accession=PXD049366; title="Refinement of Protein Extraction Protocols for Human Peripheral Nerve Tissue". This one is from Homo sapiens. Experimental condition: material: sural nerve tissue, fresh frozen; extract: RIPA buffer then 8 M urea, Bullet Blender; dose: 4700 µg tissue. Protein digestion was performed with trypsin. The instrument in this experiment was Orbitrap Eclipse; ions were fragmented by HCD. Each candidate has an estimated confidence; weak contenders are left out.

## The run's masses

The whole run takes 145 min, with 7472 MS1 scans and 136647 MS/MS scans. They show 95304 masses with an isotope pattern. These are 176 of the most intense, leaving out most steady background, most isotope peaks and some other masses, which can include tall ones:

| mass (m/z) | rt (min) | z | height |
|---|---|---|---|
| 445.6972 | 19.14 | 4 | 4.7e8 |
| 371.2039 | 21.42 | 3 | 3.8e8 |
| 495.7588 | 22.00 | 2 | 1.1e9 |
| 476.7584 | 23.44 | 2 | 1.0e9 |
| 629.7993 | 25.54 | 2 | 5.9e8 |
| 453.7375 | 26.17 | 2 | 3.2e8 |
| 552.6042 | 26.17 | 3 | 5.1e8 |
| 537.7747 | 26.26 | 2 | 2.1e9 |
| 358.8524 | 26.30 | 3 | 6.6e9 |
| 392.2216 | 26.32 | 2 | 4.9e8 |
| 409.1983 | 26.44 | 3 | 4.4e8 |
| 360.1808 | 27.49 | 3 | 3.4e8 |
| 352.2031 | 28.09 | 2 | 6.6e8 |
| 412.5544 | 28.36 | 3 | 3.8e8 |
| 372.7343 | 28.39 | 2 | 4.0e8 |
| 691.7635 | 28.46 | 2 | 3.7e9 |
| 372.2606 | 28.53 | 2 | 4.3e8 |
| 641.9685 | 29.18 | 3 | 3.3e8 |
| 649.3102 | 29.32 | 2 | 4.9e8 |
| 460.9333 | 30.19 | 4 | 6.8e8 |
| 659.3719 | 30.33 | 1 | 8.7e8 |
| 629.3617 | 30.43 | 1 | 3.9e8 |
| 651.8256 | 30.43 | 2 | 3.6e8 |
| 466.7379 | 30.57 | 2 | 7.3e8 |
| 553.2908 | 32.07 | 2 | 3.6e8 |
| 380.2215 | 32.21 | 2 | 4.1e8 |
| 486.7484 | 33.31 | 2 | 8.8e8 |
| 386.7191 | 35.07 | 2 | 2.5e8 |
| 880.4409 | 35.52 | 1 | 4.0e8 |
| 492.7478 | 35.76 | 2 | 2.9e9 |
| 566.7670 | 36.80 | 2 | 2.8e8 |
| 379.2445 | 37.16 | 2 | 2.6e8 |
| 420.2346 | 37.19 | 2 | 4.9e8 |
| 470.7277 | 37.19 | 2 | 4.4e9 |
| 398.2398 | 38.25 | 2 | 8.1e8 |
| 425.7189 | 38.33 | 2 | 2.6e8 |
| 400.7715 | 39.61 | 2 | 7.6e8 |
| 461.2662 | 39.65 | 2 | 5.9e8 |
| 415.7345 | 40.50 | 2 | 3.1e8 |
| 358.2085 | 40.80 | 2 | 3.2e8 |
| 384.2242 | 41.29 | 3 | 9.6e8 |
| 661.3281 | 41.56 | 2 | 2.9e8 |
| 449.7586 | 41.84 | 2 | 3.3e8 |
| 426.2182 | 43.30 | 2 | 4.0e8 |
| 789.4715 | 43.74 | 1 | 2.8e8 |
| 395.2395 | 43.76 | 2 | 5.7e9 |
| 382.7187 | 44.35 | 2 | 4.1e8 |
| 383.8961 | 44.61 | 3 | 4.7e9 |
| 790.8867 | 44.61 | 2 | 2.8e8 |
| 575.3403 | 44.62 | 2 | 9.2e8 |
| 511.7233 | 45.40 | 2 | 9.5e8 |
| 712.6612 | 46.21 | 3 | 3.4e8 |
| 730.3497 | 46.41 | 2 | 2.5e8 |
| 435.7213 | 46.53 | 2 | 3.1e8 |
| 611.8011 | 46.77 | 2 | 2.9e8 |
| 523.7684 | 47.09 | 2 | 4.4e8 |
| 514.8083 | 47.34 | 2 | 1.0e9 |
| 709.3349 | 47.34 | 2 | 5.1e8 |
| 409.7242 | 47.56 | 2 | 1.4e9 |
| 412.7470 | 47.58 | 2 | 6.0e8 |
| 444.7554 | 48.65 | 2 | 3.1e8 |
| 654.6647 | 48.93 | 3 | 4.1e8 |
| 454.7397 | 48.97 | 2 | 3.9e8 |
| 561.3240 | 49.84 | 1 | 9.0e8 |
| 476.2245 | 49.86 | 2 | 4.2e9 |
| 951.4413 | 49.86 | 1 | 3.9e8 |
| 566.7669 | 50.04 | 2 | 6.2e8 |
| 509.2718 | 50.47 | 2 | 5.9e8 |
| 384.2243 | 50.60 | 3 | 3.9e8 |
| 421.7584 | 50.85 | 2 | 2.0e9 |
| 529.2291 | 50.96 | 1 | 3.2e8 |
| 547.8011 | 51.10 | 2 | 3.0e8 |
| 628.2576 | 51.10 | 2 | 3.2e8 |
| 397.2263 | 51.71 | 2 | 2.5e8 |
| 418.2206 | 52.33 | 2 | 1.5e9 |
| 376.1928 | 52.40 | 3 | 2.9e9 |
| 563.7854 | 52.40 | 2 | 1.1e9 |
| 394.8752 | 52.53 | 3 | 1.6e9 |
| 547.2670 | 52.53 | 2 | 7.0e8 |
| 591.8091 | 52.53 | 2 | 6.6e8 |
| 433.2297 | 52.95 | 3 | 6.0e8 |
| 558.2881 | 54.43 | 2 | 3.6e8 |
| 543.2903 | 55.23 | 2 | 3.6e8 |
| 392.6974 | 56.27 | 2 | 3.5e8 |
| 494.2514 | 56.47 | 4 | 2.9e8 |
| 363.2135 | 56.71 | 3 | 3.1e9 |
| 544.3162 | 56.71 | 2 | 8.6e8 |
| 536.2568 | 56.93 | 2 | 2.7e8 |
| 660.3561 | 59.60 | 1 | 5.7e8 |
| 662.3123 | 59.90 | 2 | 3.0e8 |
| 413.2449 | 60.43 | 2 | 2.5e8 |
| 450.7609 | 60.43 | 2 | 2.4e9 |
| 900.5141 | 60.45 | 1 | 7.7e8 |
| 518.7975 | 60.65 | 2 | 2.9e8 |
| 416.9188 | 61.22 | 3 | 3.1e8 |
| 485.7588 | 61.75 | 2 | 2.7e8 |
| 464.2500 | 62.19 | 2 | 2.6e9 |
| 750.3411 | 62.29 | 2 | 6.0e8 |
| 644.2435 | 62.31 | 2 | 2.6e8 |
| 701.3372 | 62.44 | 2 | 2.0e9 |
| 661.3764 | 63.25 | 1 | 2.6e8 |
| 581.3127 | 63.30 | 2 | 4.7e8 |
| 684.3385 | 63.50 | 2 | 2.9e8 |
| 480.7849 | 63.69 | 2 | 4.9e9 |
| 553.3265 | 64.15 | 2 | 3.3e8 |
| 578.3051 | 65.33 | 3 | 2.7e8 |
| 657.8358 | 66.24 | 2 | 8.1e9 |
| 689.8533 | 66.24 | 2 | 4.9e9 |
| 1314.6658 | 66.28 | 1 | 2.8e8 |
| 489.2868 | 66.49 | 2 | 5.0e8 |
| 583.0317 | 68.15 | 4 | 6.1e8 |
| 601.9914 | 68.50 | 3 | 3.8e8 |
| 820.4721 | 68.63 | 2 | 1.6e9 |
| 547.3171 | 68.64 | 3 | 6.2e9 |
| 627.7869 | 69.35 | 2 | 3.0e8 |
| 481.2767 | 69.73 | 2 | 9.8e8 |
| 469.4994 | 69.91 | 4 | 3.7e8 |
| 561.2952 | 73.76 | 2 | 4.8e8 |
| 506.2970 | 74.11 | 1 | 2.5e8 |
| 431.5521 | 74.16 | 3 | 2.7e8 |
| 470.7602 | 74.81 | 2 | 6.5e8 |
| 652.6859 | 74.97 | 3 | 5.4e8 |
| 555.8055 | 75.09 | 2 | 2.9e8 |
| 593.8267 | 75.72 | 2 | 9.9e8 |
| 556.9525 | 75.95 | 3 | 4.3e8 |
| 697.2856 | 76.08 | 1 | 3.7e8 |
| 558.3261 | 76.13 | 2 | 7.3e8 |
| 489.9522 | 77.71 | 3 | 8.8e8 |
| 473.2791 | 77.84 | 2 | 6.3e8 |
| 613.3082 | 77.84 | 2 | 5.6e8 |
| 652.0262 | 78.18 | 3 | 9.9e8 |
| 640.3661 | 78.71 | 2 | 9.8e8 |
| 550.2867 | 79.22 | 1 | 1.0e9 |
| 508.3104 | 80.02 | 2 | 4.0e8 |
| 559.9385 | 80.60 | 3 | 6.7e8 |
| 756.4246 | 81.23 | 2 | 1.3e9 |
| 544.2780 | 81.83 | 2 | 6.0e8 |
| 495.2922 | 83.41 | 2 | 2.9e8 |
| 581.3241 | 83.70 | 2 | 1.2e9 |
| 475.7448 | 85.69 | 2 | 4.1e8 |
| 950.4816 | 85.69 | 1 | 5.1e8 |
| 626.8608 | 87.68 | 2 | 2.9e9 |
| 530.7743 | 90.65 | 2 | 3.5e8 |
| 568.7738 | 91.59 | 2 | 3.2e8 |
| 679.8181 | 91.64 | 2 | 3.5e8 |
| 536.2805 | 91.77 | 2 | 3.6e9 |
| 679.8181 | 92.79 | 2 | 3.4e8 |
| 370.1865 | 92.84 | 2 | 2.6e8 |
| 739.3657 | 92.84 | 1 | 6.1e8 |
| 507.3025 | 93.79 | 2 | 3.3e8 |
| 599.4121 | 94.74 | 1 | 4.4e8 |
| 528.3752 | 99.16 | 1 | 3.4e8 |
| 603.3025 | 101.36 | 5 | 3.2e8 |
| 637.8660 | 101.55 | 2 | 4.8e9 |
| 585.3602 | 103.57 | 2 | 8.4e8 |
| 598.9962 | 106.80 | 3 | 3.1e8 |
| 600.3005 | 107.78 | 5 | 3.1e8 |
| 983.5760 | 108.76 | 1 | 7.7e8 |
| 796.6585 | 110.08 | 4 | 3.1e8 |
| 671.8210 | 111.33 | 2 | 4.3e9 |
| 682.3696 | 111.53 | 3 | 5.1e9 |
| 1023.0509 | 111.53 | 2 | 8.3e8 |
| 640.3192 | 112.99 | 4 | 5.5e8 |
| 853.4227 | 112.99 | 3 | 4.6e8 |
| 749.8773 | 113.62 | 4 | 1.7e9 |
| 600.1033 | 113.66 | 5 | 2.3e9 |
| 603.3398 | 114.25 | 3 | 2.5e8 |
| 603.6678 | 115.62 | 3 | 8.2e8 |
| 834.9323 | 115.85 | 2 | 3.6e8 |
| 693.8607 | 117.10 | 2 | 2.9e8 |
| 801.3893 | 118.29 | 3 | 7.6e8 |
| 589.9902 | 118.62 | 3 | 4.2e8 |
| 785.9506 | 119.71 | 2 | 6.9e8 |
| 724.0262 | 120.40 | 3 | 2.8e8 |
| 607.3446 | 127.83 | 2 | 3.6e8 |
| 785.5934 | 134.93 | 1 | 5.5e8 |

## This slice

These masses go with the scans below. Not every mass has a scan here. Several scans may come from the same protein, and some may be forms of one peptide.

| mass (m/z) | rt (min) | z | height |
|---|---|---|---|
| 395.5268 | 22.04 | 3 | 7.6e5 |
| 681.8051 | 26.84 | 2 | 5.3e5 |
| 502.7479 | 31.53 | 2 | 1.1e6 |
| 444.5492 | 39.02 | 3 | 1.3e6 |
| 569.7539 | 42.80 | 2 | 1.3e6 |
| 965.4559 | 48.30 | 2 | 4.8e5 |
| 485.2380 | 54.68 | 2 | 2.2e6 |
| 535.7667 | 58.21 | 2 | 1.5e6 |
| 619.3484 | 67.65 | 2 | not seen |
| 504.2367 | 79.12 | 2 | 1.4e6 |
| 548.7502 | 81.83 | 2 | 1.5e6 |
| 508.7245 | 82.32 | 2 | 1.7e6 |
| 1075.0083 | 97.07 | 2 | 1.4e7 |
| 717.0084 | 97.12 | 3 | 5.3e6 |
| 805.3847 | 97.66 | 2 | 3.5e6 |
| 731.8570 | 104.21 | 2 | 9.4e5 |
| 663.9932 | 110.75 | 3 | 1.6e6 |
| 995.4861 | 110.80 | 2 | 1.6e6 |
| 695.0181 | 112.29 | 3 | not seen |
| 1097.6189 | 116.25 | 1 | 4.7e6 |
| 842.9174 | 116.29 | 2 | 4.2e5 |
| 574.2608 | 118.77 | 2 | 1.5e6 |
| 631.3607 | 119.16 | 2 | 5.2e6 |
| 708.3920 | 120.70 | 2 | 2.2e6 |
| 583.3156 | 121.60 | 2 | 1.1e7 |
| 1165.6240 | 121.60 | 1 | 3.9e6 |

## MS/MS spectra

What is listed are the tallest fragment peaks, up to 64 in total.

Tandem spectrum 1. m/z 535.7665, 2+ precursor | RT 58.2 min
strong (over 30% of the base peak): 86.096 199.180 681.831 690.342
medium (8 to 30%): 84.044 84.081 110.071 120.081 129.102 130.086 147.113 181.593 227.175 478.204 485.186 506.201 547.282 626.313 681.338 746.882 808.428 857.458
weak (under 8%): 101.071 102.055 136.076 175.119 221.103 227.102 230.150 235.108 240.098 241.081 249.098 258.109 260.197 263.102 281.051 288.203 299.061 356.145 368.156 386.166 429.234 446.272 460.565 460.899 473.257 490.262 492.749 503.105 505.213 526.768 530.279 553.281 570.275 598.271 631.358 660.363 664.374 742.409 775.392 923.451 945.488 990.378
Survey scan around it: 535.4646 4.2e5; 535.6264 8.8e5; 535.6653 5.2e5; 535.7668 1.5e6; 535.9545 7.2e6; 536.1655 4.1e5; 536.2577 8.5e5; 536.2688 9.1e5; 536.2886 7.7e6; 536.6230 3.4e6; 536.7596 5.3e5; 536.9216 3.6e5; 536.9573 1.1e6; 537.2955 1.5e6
Rank 1: FDGSGYAVVR, probability 0.60; alternatively something unlisted, probability 0.40
Source protein: Laminin subunit alpha-4 (LAMA4, Q16363), if the peptide is right
Marked peaks: 120.081 -> F immonium, 136.076 -> Y immonium, 175.119 -> y1, 235.108 -> a2, 263.102 -> b2, 526.768 -> p-H2O++, 664.374 -> y6, 808.428 -> y8, 923.451 -> y9

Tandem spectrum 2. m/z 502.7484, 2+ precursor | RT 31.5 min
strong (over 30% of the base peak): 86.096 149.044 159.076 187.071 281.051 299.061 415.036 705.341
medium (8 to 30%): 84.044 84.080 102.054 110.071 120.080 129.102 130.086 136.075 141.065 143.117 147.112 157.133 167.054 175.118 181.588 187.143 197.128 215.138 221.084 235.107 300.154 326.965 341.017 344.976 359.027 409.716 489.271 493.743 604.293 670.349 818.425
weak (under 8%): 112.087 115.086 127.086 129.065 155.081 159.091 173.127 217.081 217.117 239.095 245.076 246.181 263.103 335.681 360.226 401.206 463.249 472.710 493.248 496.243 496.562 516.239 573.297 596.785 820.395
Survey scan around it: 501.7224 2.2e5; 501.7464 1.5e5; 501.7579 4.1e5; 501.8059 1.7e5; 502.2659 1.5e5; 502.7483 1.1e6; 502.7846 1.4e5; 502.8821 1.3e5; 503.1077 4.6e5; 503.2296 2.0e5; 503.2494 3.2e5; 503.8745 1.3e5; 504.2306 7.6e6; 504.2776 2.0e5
Rank 1: GELTDENVK, probability 0.99
Source protein: Vacuolar protein sorting-associated protein VTA1 homolog (VTA1, Q9NP79)
Marked peaks: 84.044 -> E-H2O immonium, 84.080 -> K-NH3 immonium, 86.096 -> L/I immonium, 102.054 -> E immonium, 129.102 -> y1-H2O, 130.086 -> y1-NH3, 147.112 -> y1, 159.076 -> a2, 187.071 -> b2, 246.181 -> y2, 300.154 -> b3, 360.226 -> y3, 401.206 -> b4, 409.716 -> y7++, 489.271 -> y4, 493.743 -> p-H2O++, 516.239 -> b5, 604.293 -> y5, 705.341 -> y6, 818.425 -> y7

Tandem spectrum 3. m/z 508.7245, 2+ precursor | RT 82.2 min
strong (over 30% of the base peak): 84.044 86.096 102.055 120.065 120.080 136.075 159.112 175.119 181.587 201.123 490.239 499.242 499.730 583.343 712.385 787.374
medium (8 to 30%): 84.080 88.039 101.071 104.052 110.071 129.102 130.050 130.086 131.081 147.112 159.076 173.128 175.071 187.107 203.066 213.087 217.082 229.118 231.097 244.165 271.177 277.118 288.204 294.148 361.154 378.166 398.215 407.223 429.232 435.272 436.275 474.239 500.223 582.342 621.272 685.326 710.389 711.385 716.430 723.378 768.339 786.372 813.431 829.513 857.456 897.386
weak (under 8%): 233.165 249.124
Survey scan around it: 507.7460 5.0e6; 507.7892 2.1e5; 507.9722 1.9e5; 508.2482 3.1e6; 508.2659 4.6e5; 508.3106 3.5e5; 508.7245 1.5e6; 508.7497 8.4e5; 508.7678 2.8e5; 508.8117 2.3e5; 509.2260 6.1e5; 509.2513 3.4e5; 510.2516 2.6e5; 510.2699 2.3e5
Rank 1: MTQIM(ox)FET, probability 0.75; alternatively something unlisted, probability 0.25
Source protein: Actin, cytoplasmic 2 (ACTG1, P63261) (or a close relative), if the peptide is right
Marked peaks: 84.044 -> E-H2O immonium, 86.096 -> L/I immonium, 101.071 -> Q immonium, 102.055 -> y1-H2O, 104.052 -> M immonium, 120.065 -> y1, 120.080 -> F immonium, 231.097 -> y2-H2O, 361.154 -> b3, 378.166 -> y3-H2O, 474.239 -> b4, 621.272 -> b5, 768.339 -> b6, 897.386 -> b7

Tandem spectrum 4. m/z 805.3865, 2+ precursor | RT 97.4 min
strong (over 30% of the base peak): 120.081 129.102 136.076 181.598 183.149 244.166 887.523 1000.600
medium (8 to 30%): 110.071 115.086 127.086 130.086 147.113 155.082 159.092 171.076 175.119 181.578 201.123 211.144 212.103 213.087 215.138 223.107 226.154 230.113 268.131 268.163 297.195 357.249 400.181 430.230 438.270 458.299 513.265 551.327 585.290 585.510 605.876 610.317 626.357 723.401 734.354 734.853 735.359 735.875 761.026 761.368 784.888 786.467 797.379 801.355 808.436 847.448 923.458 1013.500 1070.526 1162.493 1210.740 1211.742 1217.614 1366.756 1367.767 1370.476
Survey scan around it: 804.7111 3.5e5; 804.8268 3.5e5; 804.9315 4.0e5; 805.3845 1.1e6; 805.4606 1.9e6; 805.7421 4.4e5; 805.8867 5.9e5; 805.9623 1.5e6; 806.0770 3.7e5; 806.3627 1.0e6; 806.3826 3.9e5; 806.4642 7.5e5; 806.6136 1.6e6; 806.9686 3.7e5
Rank 1: AASYFFDGSGYAVVR, probability 0.99
Source protein: Laminin subunit alpha-4 (LAMA4, Q16363)
Marked peaks: 115.086 -> a2, 120.081 -> F immonium, 136.076 -> Y immonium, 175.119 -> y1, 212.103 -> b3-H2O, 230.113 -> b3, 734.354 -> y13++, 734.853 -> y13++ iso1, 735.359 -> y13++ iso2, 808.436 -> y8, 923.458 -> y9, 1070.526 -> y10

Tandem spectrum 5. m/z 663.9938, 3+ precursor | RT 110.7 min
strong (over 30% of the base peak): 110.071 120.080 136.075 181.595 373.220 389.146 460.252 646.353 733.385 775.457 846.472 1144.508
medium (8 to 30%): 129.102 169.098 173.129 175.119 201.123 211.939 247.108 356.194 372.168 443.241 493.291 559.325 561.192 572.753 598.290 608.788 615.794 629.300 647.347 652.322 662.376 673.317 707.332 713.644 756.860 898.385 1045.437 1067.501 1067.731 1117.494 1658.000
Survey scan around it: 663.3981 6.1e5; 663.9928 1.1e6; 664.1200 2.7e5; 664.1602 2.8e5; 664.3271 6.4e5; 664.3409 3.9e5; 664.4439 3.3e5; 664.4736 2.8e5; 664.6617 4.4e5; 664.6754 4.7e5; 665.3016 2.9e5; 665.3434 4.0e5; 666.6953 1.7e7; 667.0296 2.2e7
Rank 1: (pyro)-QYNDGLSHFVISSVSPTR, probability 0.99
Source protein: Laminin subunit alpha-4 (LAMA4, Q16363)
Marked peaks: 110.071 -> H immonium, 120.080 -> F immonium, 136.075 -> Y immonium, 173.129 -> int. LS-CO, 175.119 -> y1, 201.123 -> int. LS, 247.108 -> a2, 356.194 -> y3-NH3, 372.168 -> int. SHF, 373.220 -> y3, 389.146 -> b3, 460.252 -> y4, 559.325 -> y5, 561.192 -> b5, 572.753 -> b10++, 629.300 -> b11++, 646.353 -> y6, 707.332 -> b13-H2O++, 733.385 -> y7, 756.860 -> b14-H2O++, 846.472 -> y8, 1045.437 -> b9, 1144.508 -> b10

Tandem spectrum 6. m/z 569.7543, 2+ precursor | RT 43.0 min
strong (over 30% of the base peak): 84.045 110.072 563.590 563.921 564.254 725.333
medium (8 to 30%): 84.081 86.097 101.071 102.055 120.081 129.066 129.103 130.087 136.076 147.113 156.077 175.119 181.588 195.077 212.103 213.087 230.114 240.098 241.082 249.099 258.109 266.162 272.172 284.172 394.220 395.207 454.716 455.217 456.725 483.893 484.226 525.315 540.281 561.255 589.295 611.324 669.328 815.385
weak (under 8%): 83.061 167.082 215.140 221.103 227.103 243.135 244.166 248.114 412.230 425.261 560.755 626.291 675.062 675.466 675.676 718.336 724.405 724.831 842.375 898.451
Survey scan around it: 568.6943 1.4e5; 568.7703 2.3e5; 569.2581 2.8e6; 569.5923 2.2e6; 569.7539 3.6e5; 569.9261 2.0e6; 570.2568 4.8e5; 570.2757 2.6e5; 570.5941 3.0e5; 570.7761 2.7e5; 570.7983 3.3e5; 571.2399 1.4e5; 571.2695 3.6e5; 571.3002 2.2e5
Rank 1: (pyro)-QDPPETSEPR, probability 0.90
Source protein: Laminin subunit alpha-4 (LAMA4, Q16363)
Marked peaks: 84.045 -> a1, 101.071 -> Q immonium, 102.055 -> E immonium, 175.119 -> y1, 272.172 -> y2, 456.725 -> y8++, 560.755 -> p-H2O++, 589.295 -> y5, 718.336 -> y6, 815.385 -> y7

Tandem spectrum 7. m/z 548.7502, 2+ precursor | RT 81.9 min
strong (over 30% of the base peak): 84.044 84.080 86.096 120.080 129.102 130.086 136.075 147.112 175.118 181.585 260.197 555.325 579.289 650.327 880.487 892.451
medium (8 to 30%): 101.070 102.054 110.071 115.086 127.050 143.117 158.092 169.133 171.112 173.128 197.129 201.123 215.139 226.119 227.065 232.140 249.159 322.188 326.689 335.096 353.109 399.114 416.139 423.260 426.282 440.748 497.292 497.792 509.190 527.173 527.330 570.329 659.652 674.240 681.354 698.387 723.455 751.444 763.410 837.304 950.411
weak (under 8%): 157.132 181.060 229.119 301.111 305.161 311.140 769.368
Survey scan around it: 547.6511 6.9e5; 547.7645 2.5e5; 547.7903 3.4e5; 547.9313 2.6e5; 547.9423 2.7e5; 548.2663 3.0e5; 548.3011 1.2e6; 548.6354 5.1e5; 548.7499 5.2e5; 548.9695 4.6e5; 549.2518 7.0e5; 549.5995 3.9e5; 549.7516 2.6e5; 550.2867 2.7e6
Rank 1: (pyro)-QDGDQFYIK, probability 0.99
Source protein: Cellular retinoic acid-binding protein 1 (CRABP1, P29762)
Marked peaks: 84.044 -> a1, 84.080 -> K-NH3 immonium, 86.096 -> L/I immonium, 101.070 -> Q immonium, 120.080 -> F immonium, 129.102 -> y1-H2O, 130.086 -> y1-NH3, 136.075 -> Y immonium, 147.112 -> y1, 227.065 -> b2, 260.197 -> y2, 311.140 -> int. FY, 399.114 -> b4, 416.139 -> int. DGDQ, 423.260 -> y3, 527.173 -> b5, 570.329 -> y4, 674.240 -> b6, 681.354 -> y5-NH3, 698.387 -> y5, 837.304 -> b7
Another precursor seems to contribute: RVVAEPVELAQEFR (3+), giving 175.118 -> y1, 322.188 -> y2, 426.282 -> b4, 555.325 -> b5, 579.289 -> y4, 650.327 -> y5, 751.444 -> b7, 763.410 -> y6, 880.487 -> b8, 892.451 -> y7

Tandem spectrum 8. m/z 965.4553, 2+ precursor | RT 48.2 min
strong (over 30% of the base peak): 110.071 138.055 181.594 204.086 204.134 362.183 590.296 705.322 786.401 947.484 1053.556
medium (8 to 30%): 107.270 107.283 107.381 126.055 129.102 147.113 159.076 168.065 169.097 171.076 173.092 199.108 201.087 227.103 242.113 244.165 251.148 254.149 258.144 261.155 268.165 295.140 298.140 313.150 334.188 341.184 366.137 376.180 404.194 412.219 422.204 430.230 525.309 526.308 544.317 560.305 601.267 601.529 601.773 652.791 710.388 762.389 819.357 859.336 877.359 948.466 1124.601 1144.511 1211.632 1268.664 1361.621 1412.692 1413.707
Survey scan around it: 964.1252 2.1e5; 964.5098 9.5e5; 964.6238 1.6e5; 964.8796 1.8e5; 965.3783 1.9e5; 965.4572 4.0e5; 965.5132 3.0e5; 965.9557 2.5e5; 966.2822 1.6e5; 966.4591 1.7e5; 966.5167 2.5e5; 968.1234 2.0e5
Rank 1: AETSEGSGSAPAVPEASASPK, probability 0.99
Source protein: Methyl-CpG-binding protein 2 (MECP2, P51608)
Marked peaks: 129.102 -> y1-H2O, 147.113 -> y1, 173.092 -> a2, 201.087 -> b2, 244.165 -> y2, 268.165 -> int. PAV, 298.140 -> int. PEA, 313.150 -> int. GSAP, 560.305 -> y6, 786.401 -> y8, 859.336 -> b10-H2O, 877.359 -> b10, 1053.556 -> y11, 1124.601 -> y12, 1144.511 -> b13, 1211.632 -> y13, 1268.664 -> y14, 1412.692 -> y16, 1413.707 -> y16 iso1

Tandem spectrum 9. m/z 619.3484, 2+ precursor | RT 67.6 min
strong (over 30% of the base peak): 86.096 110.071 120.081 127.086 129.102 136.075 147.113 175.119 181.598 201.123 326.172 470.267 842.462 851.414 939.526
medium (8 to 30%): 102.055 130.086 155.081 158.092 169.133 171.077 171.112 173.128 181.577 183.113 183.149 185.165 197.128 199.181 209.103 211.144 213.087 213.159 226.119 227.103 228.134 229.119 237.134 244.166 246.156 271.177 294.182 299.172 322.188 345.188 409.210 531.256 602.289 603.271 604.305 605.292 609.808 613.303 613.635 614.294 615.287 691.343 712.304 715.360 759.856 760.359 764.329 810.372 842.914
Rank 1: IGGAPPEILQSR, probability 0.70; alternatively something unlisted, probability 0.30
Source protein: Laminin subunit alpha-4 (LAMA4, Q16363), if the peptide is right
Marked peaks: 86.096 -> L/I immonium, 102.055 -> E immonium, 158.092 -> y1-NH3, 171.112 -> b2, 175.119 -> y1, 226.119 -> int. GAP, 228.134 -> b3, 271.177 -> a4, 299.172 -> b4, 470.267 -> y8++, 604.305 -> b7-H2O, 842.462 -> y7, 939.526 -> y8

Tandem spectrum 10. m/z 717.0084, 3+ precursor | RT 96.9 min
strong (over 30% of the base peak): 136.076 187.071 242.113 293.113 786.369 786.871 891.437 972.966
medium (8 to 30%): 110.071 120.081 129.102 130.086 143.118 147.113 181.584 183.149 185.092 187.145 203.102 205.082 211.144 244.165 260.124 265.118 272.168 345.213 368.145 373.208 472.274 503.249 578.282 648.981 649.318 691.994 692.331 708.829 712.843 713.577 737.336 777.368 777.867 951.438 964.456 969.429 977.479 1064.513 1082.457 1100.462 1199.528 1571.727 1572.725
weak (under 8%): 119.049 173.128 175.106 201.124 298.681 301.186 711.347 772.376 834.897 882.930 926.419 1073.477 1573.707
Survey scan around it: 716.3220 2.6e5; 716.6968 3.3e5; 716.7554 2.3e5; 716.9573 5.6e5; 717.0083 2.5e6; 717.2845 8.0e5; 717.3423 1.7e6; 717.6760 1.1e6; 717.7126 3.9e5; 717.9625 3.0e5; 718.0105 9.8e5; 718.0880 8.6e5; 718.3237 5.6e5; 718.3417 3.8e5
Rank 1: TTGIVMDSGDGVTHTVPIYEG, probability 0.90
Source protein: Actin, cytoplasmic 2 (ACTG1, P63261) (or a close relative)
Marked peaks: 110.071 -> H immonium, 136.076 -> Y immonium, 173.128 -> int. VT-CO, 175.106 -> a2, 183.149 -> int. PI-CO, 185.092 -> b2-H2O, 187.071 -> y2-H2O, 201.124 -> int. VT, 203.102 -> b2, 205.082 -> y2, 211.144 -> int. PI, 242.113 -> b3-H2O, 260.124 -> b3, 265.118 -> int. YE-CO, 293.113 -> int. YE, 345.213 -> a4, 368.145 -> y3, 373.208 -> b4, 472.274 -> b5, 503.249 -> int. PIYE, 578.282 -> y5, 777.368 -> b16-H2O++, 777.867 -> b16-H2O++ iso1, 786.369 -> b16++, 786.871 -> b16++ iso1, 834.897 -> b17++, 891.437 -> b18++, 972.966 -> b19++, 1571.727 -> b16, 1572.725 -> b16 iso1

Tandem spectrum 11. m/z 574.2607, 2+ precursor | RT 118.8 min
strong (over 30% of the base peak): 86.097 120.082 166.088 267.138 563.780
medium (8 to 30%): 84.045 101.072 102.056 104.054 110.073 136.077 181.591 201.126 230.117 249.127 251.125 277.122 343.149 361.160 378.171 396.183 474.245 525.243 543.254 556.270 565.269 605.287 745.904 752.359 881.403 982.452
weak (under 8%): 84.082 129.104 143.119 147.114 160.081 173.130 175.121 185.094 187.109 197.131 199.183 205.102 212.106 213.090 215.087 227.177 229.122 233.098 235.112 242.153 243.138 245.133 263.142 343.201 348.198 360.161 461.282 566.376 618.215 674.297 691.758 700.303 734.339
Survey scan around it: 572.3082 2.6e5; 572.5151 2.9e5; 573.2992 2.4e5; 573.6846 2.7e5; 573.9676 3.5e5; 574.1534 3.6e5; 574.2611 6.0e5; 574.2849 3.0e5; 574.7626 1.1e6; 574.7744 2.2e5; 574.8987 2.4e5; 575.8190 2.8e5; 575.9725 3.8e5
Rank 1: MTQIMFETF, probability 0.99
Source protein: Actin, cytoplasmic 2 (ACTG1, P63261) (or a close relative)
Marked peaks: 84.045 -> E-H2O immonium, 86.097 -> L/I immonium, 101.072 -> Q immonium, 102.056 -> E immonium, 104.054 -> M immonium, 120.082 -> F immonium, 166.088 -> y1, 205.102 -> a2, 212.106 -> int. TQ-H2O, 215.087 -> b2-H2O, 230.117 -> int. TQ, 233.098 -> b2, 242.153 -> int. QI, 245.133 -> int. IM, 249.127 -> y2-H2O, 267.138 -> y2, 277.122 -> int. FE, 343.149 -> b3-H2O, 343.201 -> int. TQI, 361.160 -> b3, 378.171 -> y3-H2O, 396.183 -> y3, 474.245 -> b4, 525.243 -> y4-H2O, 543.254 -> y4, 565.269 -> p-H2O++, 605.287 -> b5, 674.297 -> y5, 752.359 -> b6, 881.403 -> b7, 982.452 -> b8

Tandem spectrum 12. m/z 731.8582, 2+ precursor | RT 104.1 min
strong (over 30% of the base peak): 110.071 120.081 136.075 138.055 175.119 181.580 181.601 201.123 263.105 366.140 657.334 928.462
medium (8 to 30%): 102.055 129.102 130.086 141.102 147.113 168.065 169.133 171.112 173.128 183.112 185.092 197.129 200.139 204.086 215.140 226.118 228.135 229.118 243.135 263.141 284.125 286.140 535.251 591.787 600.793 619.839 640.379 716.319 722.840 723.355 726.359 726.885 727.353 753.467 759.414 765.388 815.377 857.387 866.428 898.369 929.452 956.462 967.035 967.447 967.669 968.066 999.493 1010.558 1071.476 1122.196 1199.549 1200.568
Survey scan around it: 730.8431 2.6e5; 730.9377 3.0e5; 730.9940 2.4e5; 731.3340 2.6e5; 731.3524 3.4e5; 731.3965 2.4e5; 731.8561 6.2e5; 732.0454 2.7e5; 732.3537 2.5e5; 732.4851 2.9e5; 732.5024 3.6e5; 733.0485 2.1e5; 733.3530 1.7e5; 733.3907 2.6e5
Rank 1: VPSTETEALASNLM, probability 0.70; alternatively something unlisted, probability 0.30
Source protein: Rab GDP dissociation inhibitor alpha (GDI1, P31150), if the peptide is right
Marked peaks: 102.055 -> E immonium, 169.133 -> a2, 197.129 -> b2, 263.141 -> y2, 535.251 -> y5, 815.377 -> b8, 928.462 -> b9, 999.493 -> b10, 1200.568 -> b12

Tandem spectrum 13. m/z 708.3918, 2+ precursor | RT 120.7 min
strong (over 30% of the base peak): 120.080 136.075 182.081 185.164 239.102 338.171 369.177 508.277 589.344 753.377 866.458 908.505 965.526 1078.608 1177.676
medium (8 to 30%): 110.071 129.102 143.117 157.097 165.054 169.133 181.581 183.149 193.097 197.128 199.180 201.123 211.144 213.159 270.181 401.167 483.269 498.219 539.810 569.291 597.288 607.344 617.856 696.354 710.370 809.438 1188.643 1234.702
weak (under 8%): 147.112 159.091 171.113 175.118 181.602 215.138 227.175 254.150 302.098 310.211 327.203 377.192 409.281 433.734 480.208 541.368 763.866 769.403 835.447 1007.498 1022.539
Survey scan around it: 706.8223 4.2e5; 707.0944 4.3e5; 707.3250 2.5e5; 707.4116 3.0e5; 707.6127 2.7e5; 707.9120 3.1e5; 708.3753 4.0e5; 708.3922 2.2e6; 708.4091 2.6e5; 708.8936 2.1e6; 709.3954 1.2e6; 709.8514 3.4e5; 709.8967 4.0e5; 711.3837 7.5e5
Rank 1: VLPVGDEVVGIVGY, probability 0.99
Source protein: 5'-nucleotidase (NT5E, P21589)
Marked peaks: 129.102 -> int. VG-CO, 136.075 -> Y immonium, 143.117 -> int. GI-CO, 157.097 -> int. VG, 169.133 -> int. PV-CO, 171.113 -> int. GI, 182.081 -> y1, 183.149 -> int. LP-CO, 185.164 -> a2, 197.128 -> int. PV, 211.144 -> int. LP, 213.159 -> b2, 239.102 -> y2, 254.150 -> int. PVG, 270.181 -> int. VGI, 302.098 -> int. GDE, 310.211 -> b3, 327.203 -> int. GIVG, 338.171 -> y3, 369.177 -> int. PVGD, 401.167 -> int. VGDE, 409.281 -> b4, 498.219 -> int. PVGDE, 508.277 -> y5, 597.288 -> int. PVGDEV, 607.344 -> y6, 710.370 -> b7, 809.438 -> b8, 835.447 -> y8, 908.505 -> b9, 965.526 -> b10, 1007.498 -> y10, 1078.608 -> b11, 1177.676 -> b12, 1234.702 -> b13

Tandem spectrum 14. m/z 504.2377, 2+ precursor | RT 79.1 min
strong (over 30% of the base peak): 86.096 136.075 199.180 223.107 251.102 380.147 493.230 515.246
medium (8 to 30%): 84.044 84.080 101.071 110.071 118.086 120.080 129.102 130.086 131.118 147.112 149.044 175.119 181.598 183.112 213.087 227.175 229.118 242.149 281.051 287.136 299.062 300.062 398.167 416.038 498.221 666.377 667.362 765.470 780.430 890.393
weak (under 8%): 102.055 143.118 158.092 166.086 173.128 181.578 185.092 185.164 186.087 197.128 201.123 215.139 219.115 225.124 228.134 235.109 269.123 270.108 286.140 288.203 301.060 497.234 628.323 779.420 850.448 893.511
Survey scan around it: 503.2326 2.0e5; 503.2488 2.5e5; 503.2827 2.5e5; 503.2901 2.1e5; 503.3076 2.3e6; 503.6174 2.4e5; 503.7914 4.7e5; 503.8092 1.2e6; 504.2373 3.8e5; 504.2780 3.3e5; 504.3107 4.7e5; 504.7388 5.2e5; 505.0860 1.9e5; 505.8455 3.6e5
Rank 1: SYELPDGQV, probability 0.95
Source protein: Actin, cytoplasmic 2 (ACTG1, P63261) (or a close relative)
Marked peaks: 84.044 -> E-H2O immonium, 86.096 -> L/I immonium, 101.071 -> Q immonium, 102.055 -> E immonium, 118.086 -> y1, 136.075 -> Y immonium, 158.092 -> int. GQ-CO, 185.092 -> int. PD-CO, 186.087 -> int. GQ, 213.087 -> int. PD, 223.107 -> a2, 228.134 -> y2-H2O, 229.118 -> y2-NH3, 251.102 -> b2, 270.108 -> int. PDG, 286.140 -> y3-NH3, 380.147 -> b3, 398.167 -> int. PDGQ, 493.230 -> b4, 497.234 -> y5-H2O, 498.221 -> y5-NH3, 515.246 -> y5, 628.323 -> y6, 890.393 -> b8

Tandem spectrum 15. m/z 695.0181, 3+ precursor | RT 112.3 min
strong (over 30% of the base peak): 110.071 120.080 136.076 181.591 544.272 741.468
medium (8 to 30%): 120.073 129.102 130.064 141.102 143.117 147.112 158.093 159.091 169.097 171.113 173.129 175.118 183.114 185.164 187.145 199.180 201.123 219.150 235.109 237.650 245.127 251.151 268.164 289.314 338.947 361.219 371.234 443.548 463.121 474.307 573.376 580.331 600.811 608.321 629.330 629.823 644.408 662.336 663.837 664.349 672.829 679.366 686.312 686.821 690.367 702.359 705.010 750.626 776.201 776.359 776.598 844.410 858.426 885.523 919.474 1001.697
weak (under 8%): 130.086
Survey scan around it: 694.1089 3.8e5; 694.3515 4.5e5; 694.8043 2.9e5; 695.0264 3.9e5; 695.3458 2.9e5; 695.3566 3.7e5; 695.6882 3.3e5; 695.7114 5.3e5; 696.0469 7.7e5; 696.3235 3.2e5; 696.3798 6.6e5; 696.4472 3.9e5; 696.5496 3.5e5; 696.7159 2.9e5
Rank 1: unassigned

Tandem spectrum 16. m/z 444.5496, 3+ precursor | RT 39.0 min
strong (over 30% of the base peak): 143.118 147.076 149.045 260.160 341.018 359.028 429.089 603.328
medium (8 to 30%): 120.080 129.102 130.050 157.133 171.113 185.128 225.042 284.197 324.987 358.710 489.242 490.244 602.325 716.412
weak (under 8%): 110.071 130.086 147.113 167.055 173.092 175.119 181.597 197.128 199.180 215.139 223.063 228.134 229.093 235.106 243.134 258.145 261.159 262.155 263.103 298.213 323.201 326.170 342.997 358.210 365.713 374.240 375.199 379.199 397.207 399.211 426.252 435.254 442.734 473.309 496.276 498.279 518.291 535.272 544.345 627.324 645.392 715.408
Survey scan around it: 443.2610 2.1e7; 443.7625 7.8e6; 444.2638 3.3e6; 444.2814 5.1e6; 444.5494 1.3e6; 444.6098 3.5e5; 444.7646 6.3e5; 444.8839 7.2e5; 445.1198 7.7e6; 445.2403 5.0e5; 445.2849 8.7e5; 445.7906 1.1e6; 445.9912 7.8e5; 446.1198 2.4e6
Rank 1: FDGQSAVEVHSR, probability 0.85; alternatively something unlisted, probability 0.15
Source protein: Laminin subunit alpha-4 (LAMA4, Q16363)
Marked peaks: 110.071 -> H immonium, 120.080 -> F immonium, 175.119 -> y1, 235.106 -> a2, 262.155 -> y2, 263.103 -> b2, 399.211 -> y3, 442.734 -> y8++, 498.279 -> y4, 535.272 -> y10++, 627.324 -> y5

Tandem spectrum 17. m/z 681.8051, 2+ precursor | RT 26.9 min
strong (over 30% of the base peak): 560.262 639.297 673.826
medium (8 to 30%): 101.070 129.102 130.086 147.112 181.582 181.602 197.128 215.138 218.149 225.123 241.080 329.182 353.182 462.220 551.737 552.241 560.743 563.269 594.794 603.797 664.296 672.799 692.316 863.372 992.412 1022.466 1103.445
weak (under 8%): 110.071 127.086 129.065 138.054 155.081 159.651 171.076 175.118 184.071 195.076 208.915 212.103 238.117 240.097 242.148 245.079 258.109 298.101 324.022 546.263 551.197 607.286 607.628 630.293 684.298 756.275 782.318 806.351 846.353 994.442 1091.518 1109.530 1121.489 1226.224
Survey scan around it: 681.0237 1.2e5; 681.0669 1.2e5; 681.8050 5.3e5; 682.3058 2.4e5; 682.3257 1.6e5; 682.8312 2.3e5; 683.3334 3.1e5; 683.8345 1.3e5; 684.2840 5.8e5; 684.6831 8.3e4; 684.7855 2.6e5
Rank 1: ELQEGNETDEAK, probability 0.99
Source protein: Sodium channel protein type 7 subunit alpha (SCN7A, Q01118)
Marked peaks: 101.070 -> Q immonium, 129.102 -> y1-H2O, 130.086 -> y1-NH3, 147.112 -> y1, 215.138 -> a2, 218.149 -> y2, 225.123 -> b2-H2O, 329.182 -> y3-H2O, 353.182 -> b3-H2O, 462.220 -> y4, 551.737 -> y10-H2O++, 552.241 -> y10-H2O++ iso1, 560.743 -> y10++, 563.269 -> y5, 672.799 -> p-H2O++, 692.316 -> y6, 782.318 -> b7-H2O, 806.351 -> y7, 846.353 -> y8-NH3, 863.372 -> y8, 992.412 -> y9, 1103.445 -> y10-NH3

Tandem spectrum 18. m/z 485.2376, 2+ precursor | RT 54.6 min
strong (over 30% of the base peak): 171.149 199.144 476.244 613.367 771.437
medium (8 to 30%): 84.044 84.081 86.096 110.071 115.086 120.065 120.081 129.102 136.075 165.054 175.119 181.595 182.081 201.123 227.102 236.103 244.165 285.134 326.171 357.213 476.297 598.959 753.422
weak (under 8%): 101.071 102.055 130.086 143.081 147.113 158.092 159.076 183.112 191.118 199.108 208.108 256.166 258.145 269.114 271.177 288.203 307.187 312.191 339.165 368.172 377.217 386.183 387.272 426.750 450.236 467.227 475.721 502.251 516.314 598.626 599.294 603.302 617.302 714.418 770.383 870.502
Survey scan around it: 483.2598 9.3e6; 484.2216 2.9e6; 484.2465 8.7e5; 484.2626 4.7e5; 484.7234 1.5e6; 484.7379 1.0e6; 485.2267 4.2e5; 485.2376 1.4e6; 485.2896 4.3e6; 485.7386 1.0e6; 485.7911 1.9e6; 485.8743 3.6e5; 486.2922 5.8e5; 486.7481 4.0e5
Rank 1: FHTITTSY, probability 0.40; alternatively something unlisted, probability 0.60
Source protein: Ras-related protein Rab-10 (RAB10, P61026), if the peptide is right
Marked peaks: 86.096 -> L/I immonium, 110.071 -> H immonium, 120.081 -> F immonium, 136.075 -> Y immonium, 182.081 -> y1, 269.114 -> y2, 285.134 -> b2, 368.172 -> b3-H2O, 386.183 -> b3, 770.383 -> b7-H2O

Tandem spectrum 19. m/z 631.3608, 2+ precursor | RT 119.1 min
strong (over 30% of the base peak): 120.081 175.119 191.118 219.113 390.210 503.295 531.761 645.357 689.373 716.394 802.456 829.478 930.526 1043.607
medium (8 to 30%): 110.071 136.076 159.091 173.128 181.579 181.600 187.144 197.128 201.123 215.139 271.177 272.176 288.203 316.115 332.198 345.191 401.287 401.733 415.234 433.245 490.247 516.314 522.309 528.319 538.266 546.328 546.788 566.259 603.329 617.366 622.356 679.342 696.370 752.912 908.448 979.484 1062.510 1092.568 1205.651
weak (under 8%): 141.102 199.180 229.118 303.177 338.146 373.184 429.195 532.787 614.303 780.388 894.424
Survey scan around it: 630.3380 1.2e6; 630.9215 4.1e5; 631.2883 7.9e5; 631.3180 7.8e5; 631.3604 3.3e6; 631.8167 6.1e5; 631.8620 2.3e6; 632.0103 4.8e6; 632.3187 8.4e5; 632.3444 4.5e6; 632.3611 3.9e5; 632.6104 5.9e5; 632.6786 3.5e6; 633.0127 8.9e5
Rank 1: AFLTLAEDILR, probability 0.99
Source protein: Ras-related protein Rab-10 (RAB10, P61026)
Marked peaks: 120.081 -> F immonium, 175.119 -> y1, 187.144 -> int. LT-CO, 191.118 -> a2, 197.128 -> int. LT-H2O, 201.123 -> int. DI-CO, 215.139 -> int. LT, 219.113 -> b2, 229.118 -> int. DI, 271.177 -> y2-NH3, 288.203 -> y2, 316.115 -> int. AED, 332.198 -> b3, 401.287 -> y3, 429.195 -> int. LAED, 433.245 -> b4, 516.314 -> y4, 522.309 -> y9++, 528.319 -> b5-H2O, 546.328 -> b5, 617.366 -> b6, 622.356 -> p-H2O++, 645.357 -> y5, 716.394 -> y6, 829.478 -> y7, 930.526 -> y8, 1043.607 -> y9

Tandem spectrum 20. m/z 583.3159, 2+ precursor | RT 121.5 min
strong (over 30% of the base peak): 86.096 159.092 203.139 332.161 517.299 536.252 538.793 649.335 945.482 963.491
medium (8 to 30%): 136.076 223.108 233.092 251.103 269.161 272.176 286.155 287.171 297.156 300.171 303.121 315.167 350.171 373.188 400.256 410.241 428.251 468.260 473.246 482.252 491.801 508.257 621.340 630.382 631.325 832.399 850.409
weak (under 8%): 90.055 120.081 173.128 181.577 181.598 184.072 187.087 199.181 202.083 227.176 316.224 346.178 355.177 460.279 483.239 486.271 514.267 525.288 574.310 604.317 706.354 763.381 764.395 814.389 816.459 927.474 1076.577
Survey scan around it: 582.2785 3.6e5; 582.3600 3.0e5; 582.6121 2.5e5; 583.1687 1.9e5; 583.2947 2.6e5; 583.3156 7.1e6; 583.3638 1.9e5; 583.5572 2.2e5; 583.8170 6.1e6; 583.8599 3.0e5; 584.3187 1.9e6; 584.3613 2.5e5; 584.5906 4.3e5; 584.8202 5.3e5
Rank 1: YSVWIGGSILA, probability 0.99
Source protein: Actin, cytoplasmic 2 (ACTG1, P63261) (or a close relative)
Marked peaks: 86.096 -> L/I immonium, 90.055 -> y1, 136.076 -> Y immonium, 159.092 -> W immonium, 184.072 -> int. GGS-H2O, 199.181 -> int. IL-CO, 202.083 -> int. GGS, 203.139 -> y2, 223.108 -> a2, 227.176 -> int. IL, 233.092 -> b2-H2O, 251.103 -> b2, 272.176 -> int. WI-CO, 286.155 -> int. VW, 300.171 -> int. WI, 315.167 -> int. IGGS, 316.224 -> y3, 332.161 -> b3-H2O, 350.171 -> b3, 355.177 -> int. SVW-H2O, 373.188 -> int. SVW, 460.279 -> y5, 486.271 -> int. SVWI, 508.257 -> a4, 517.299 -> y6, 536.252 -> b4, 574.310 -> p-H2O++, 621.340 -> a5, 630.382 -> y7, 631.325 -> b5-H2O, 649.335 -> b5, 706.354 -> b6, 763.381 -> b7, 816.459 -> y8, 832.399 -> b8-H2O, 850.409 -> b8, 945.482 -> b9-H2O, 963.491 -> b9, 1076.577 -> b10

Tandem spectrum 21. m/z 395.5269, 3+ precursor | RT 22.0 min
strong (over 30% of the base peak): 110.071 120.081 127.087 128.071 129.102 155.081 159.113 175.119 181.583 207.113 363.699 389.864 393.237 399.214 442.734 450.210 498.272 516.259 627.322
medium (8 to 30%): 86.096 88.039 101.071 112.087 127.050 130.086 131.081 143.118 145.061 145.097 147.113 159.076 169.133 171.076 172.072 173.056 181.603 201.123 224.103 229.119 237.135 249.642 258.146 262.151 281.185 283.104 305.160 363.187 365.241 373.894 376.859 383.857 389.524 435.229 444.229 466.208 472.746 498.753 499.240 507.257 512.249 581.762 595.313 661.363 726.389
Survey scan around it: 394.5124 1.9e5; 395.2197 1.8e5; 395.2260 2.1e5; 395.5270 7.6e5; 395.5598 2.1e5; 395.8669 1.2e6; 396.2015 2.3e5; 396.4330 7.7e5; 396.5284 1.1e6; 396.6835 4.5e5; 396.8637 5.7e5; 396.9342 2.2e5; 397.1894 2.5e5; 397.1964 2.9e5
Against scan 16, this peptide measures about 147.07 Da lighter. Shared peaks include scan 16's y1, y2, y3, y5 and y8++.
Rank 1: DGQSAVEVHSR, probability 0.99
Source protein: Laminin subunit alpha-4 (LAMA4, Q16363)
Marked peaks: 88.039 -> a1, 101.071 -> Q immonium, 110.071 -> H immonium, 112.087 -> R-NH3 immonium, 145.061 -> a2, 173.056 -> b2, 175.119 -> y1, 249.642 -> y4++, 258.146 -> int. SAV, 262.151 -> y2, 283.104 -> b3-H2O, 305.160 -> y5-H2O++, 363.699 -> y6++, 389.524 -> p-H2O+++, 399.214 -> y3, 442.734 -> y8++, 627.322 -> y5, 726.389 -> y6

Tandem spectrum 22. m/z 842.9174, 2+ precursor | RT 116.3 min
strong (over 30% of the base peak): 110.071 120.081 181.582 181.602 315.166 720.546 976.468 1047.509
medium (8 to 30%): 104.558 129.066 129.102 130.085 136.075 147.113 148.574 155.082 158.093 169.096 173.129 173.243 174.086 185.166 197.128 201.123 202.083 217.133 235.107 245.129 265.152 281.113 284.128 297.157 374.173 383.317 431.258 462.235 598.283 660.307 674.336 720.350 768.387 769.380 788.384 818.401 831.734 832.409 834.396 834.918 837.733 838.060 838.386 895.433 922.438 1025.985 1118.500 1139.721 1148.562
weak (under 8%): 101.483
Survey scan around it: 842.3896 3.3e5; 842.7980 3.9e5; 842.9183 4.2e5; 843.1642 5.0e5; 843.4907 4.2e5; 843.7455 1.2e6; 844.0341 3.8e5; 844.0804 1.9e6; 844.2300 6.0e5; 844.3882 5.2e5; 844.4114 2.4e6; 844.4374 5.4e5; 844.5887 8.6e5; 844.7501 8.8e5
Rank 1: no confident match

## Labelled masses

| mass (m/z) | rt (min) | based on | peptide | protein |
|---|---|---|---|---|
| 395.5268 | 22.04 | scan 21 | DGQSAVEVHSR | LAMA4 |
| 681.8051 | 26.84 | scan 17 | ELQEGNETDEAK | SCN7A |
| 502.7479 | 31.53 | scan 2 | GELTDENVK | VTA1 |
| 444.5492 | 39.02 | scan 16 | FDGQSAVEVHSR | LAMA4 |
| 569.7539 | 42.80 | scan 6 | (pyro)-QDPPETSEPR | LAMA4 |
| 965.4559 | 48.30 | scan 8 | AETSEGSGSAPAVPEASASPK | MECP2 |
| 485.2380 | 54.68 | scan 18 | FHTITTSY (only a guess) | RAB10, if the peptide is right |
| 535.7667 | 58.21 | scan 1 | FDGSGYAVVR (uncertain) | LAMA4, if the peptide is right |
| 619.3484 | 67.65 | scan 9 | IGGAPPEILQSR (uncertain) | LAMA4, if the peptide is right |
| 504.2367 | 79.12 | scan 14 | SYELPDGQV | ACTG1 (or a close relative) |
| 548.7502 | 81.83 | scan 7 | (pyro)-QDGDQFYIK | CRABP1 |
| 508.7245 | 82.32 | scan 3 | MTQIM(ox)FET (uncertain) | ACTG1 (or a close relative), if the peptide is right |
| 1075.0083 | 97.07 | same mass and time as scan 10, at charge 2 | TTGIVMDSGDGVTHTVPIYEG | ACTG1 (or a close relative) |
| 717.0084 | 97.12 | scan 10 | TTGIVMDSGDGVTHTVPIYEG | ACTG1 (or a close relative) |
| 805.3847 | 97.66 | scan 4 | AASYFFDGSGYAVVR | LAMA4 |
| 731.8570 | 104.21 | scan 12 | VPSTETEALASNLM (uncertain) | GDI1, if the peptide is right |
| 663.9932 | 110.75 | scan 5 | (pyro)-QYNDGLSHFVISSVSPTR | LAMA4 |
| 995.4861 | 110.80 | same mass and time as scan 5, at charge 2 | (pyro)-QYNDGLSHFVISSVSPTR | LAMA4 |
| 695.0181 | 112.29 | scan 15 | unlabelled | - |
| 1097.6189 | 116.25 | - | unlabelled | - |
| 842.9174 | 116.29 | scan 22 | unlabelled | - |
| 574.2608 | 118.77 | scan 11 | MTQIMFETF | ACTG1 (or a close relative) |
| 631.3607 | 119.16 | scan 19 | AFLTLAEDILR | RAB10 |
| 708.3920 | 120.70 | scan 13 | VLPVGDEVVGIVGY | NT5E |
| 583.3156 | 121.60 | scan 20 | YSVWIGGSILA | ACTG1 (or a close relative) |
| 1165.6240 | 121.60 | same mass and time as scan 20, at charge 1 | YSVWIGGSILA | ACTG1 (or a close relative) |

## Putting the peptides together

- Scans 4, 5, 6, 16 and 21: 5 peptides of Laminin subunit alpha-4 (LAMA4, Q16363). These scans cover residues 45-54, 838-849, 1047-1061 and 1306-1323 of its 1823 residues. Scans 1 and 9 may belong here too.
- Scans 10, 11, 14 and 20: 4 peptides of Actin, cytoplasmic 2 (ACTG1, P63261). These scans cover residues 119-127, 148-168, 239-247 and 337-347 of its 375 residues. Each could also come from a close relative. Scan 3 may belong here too.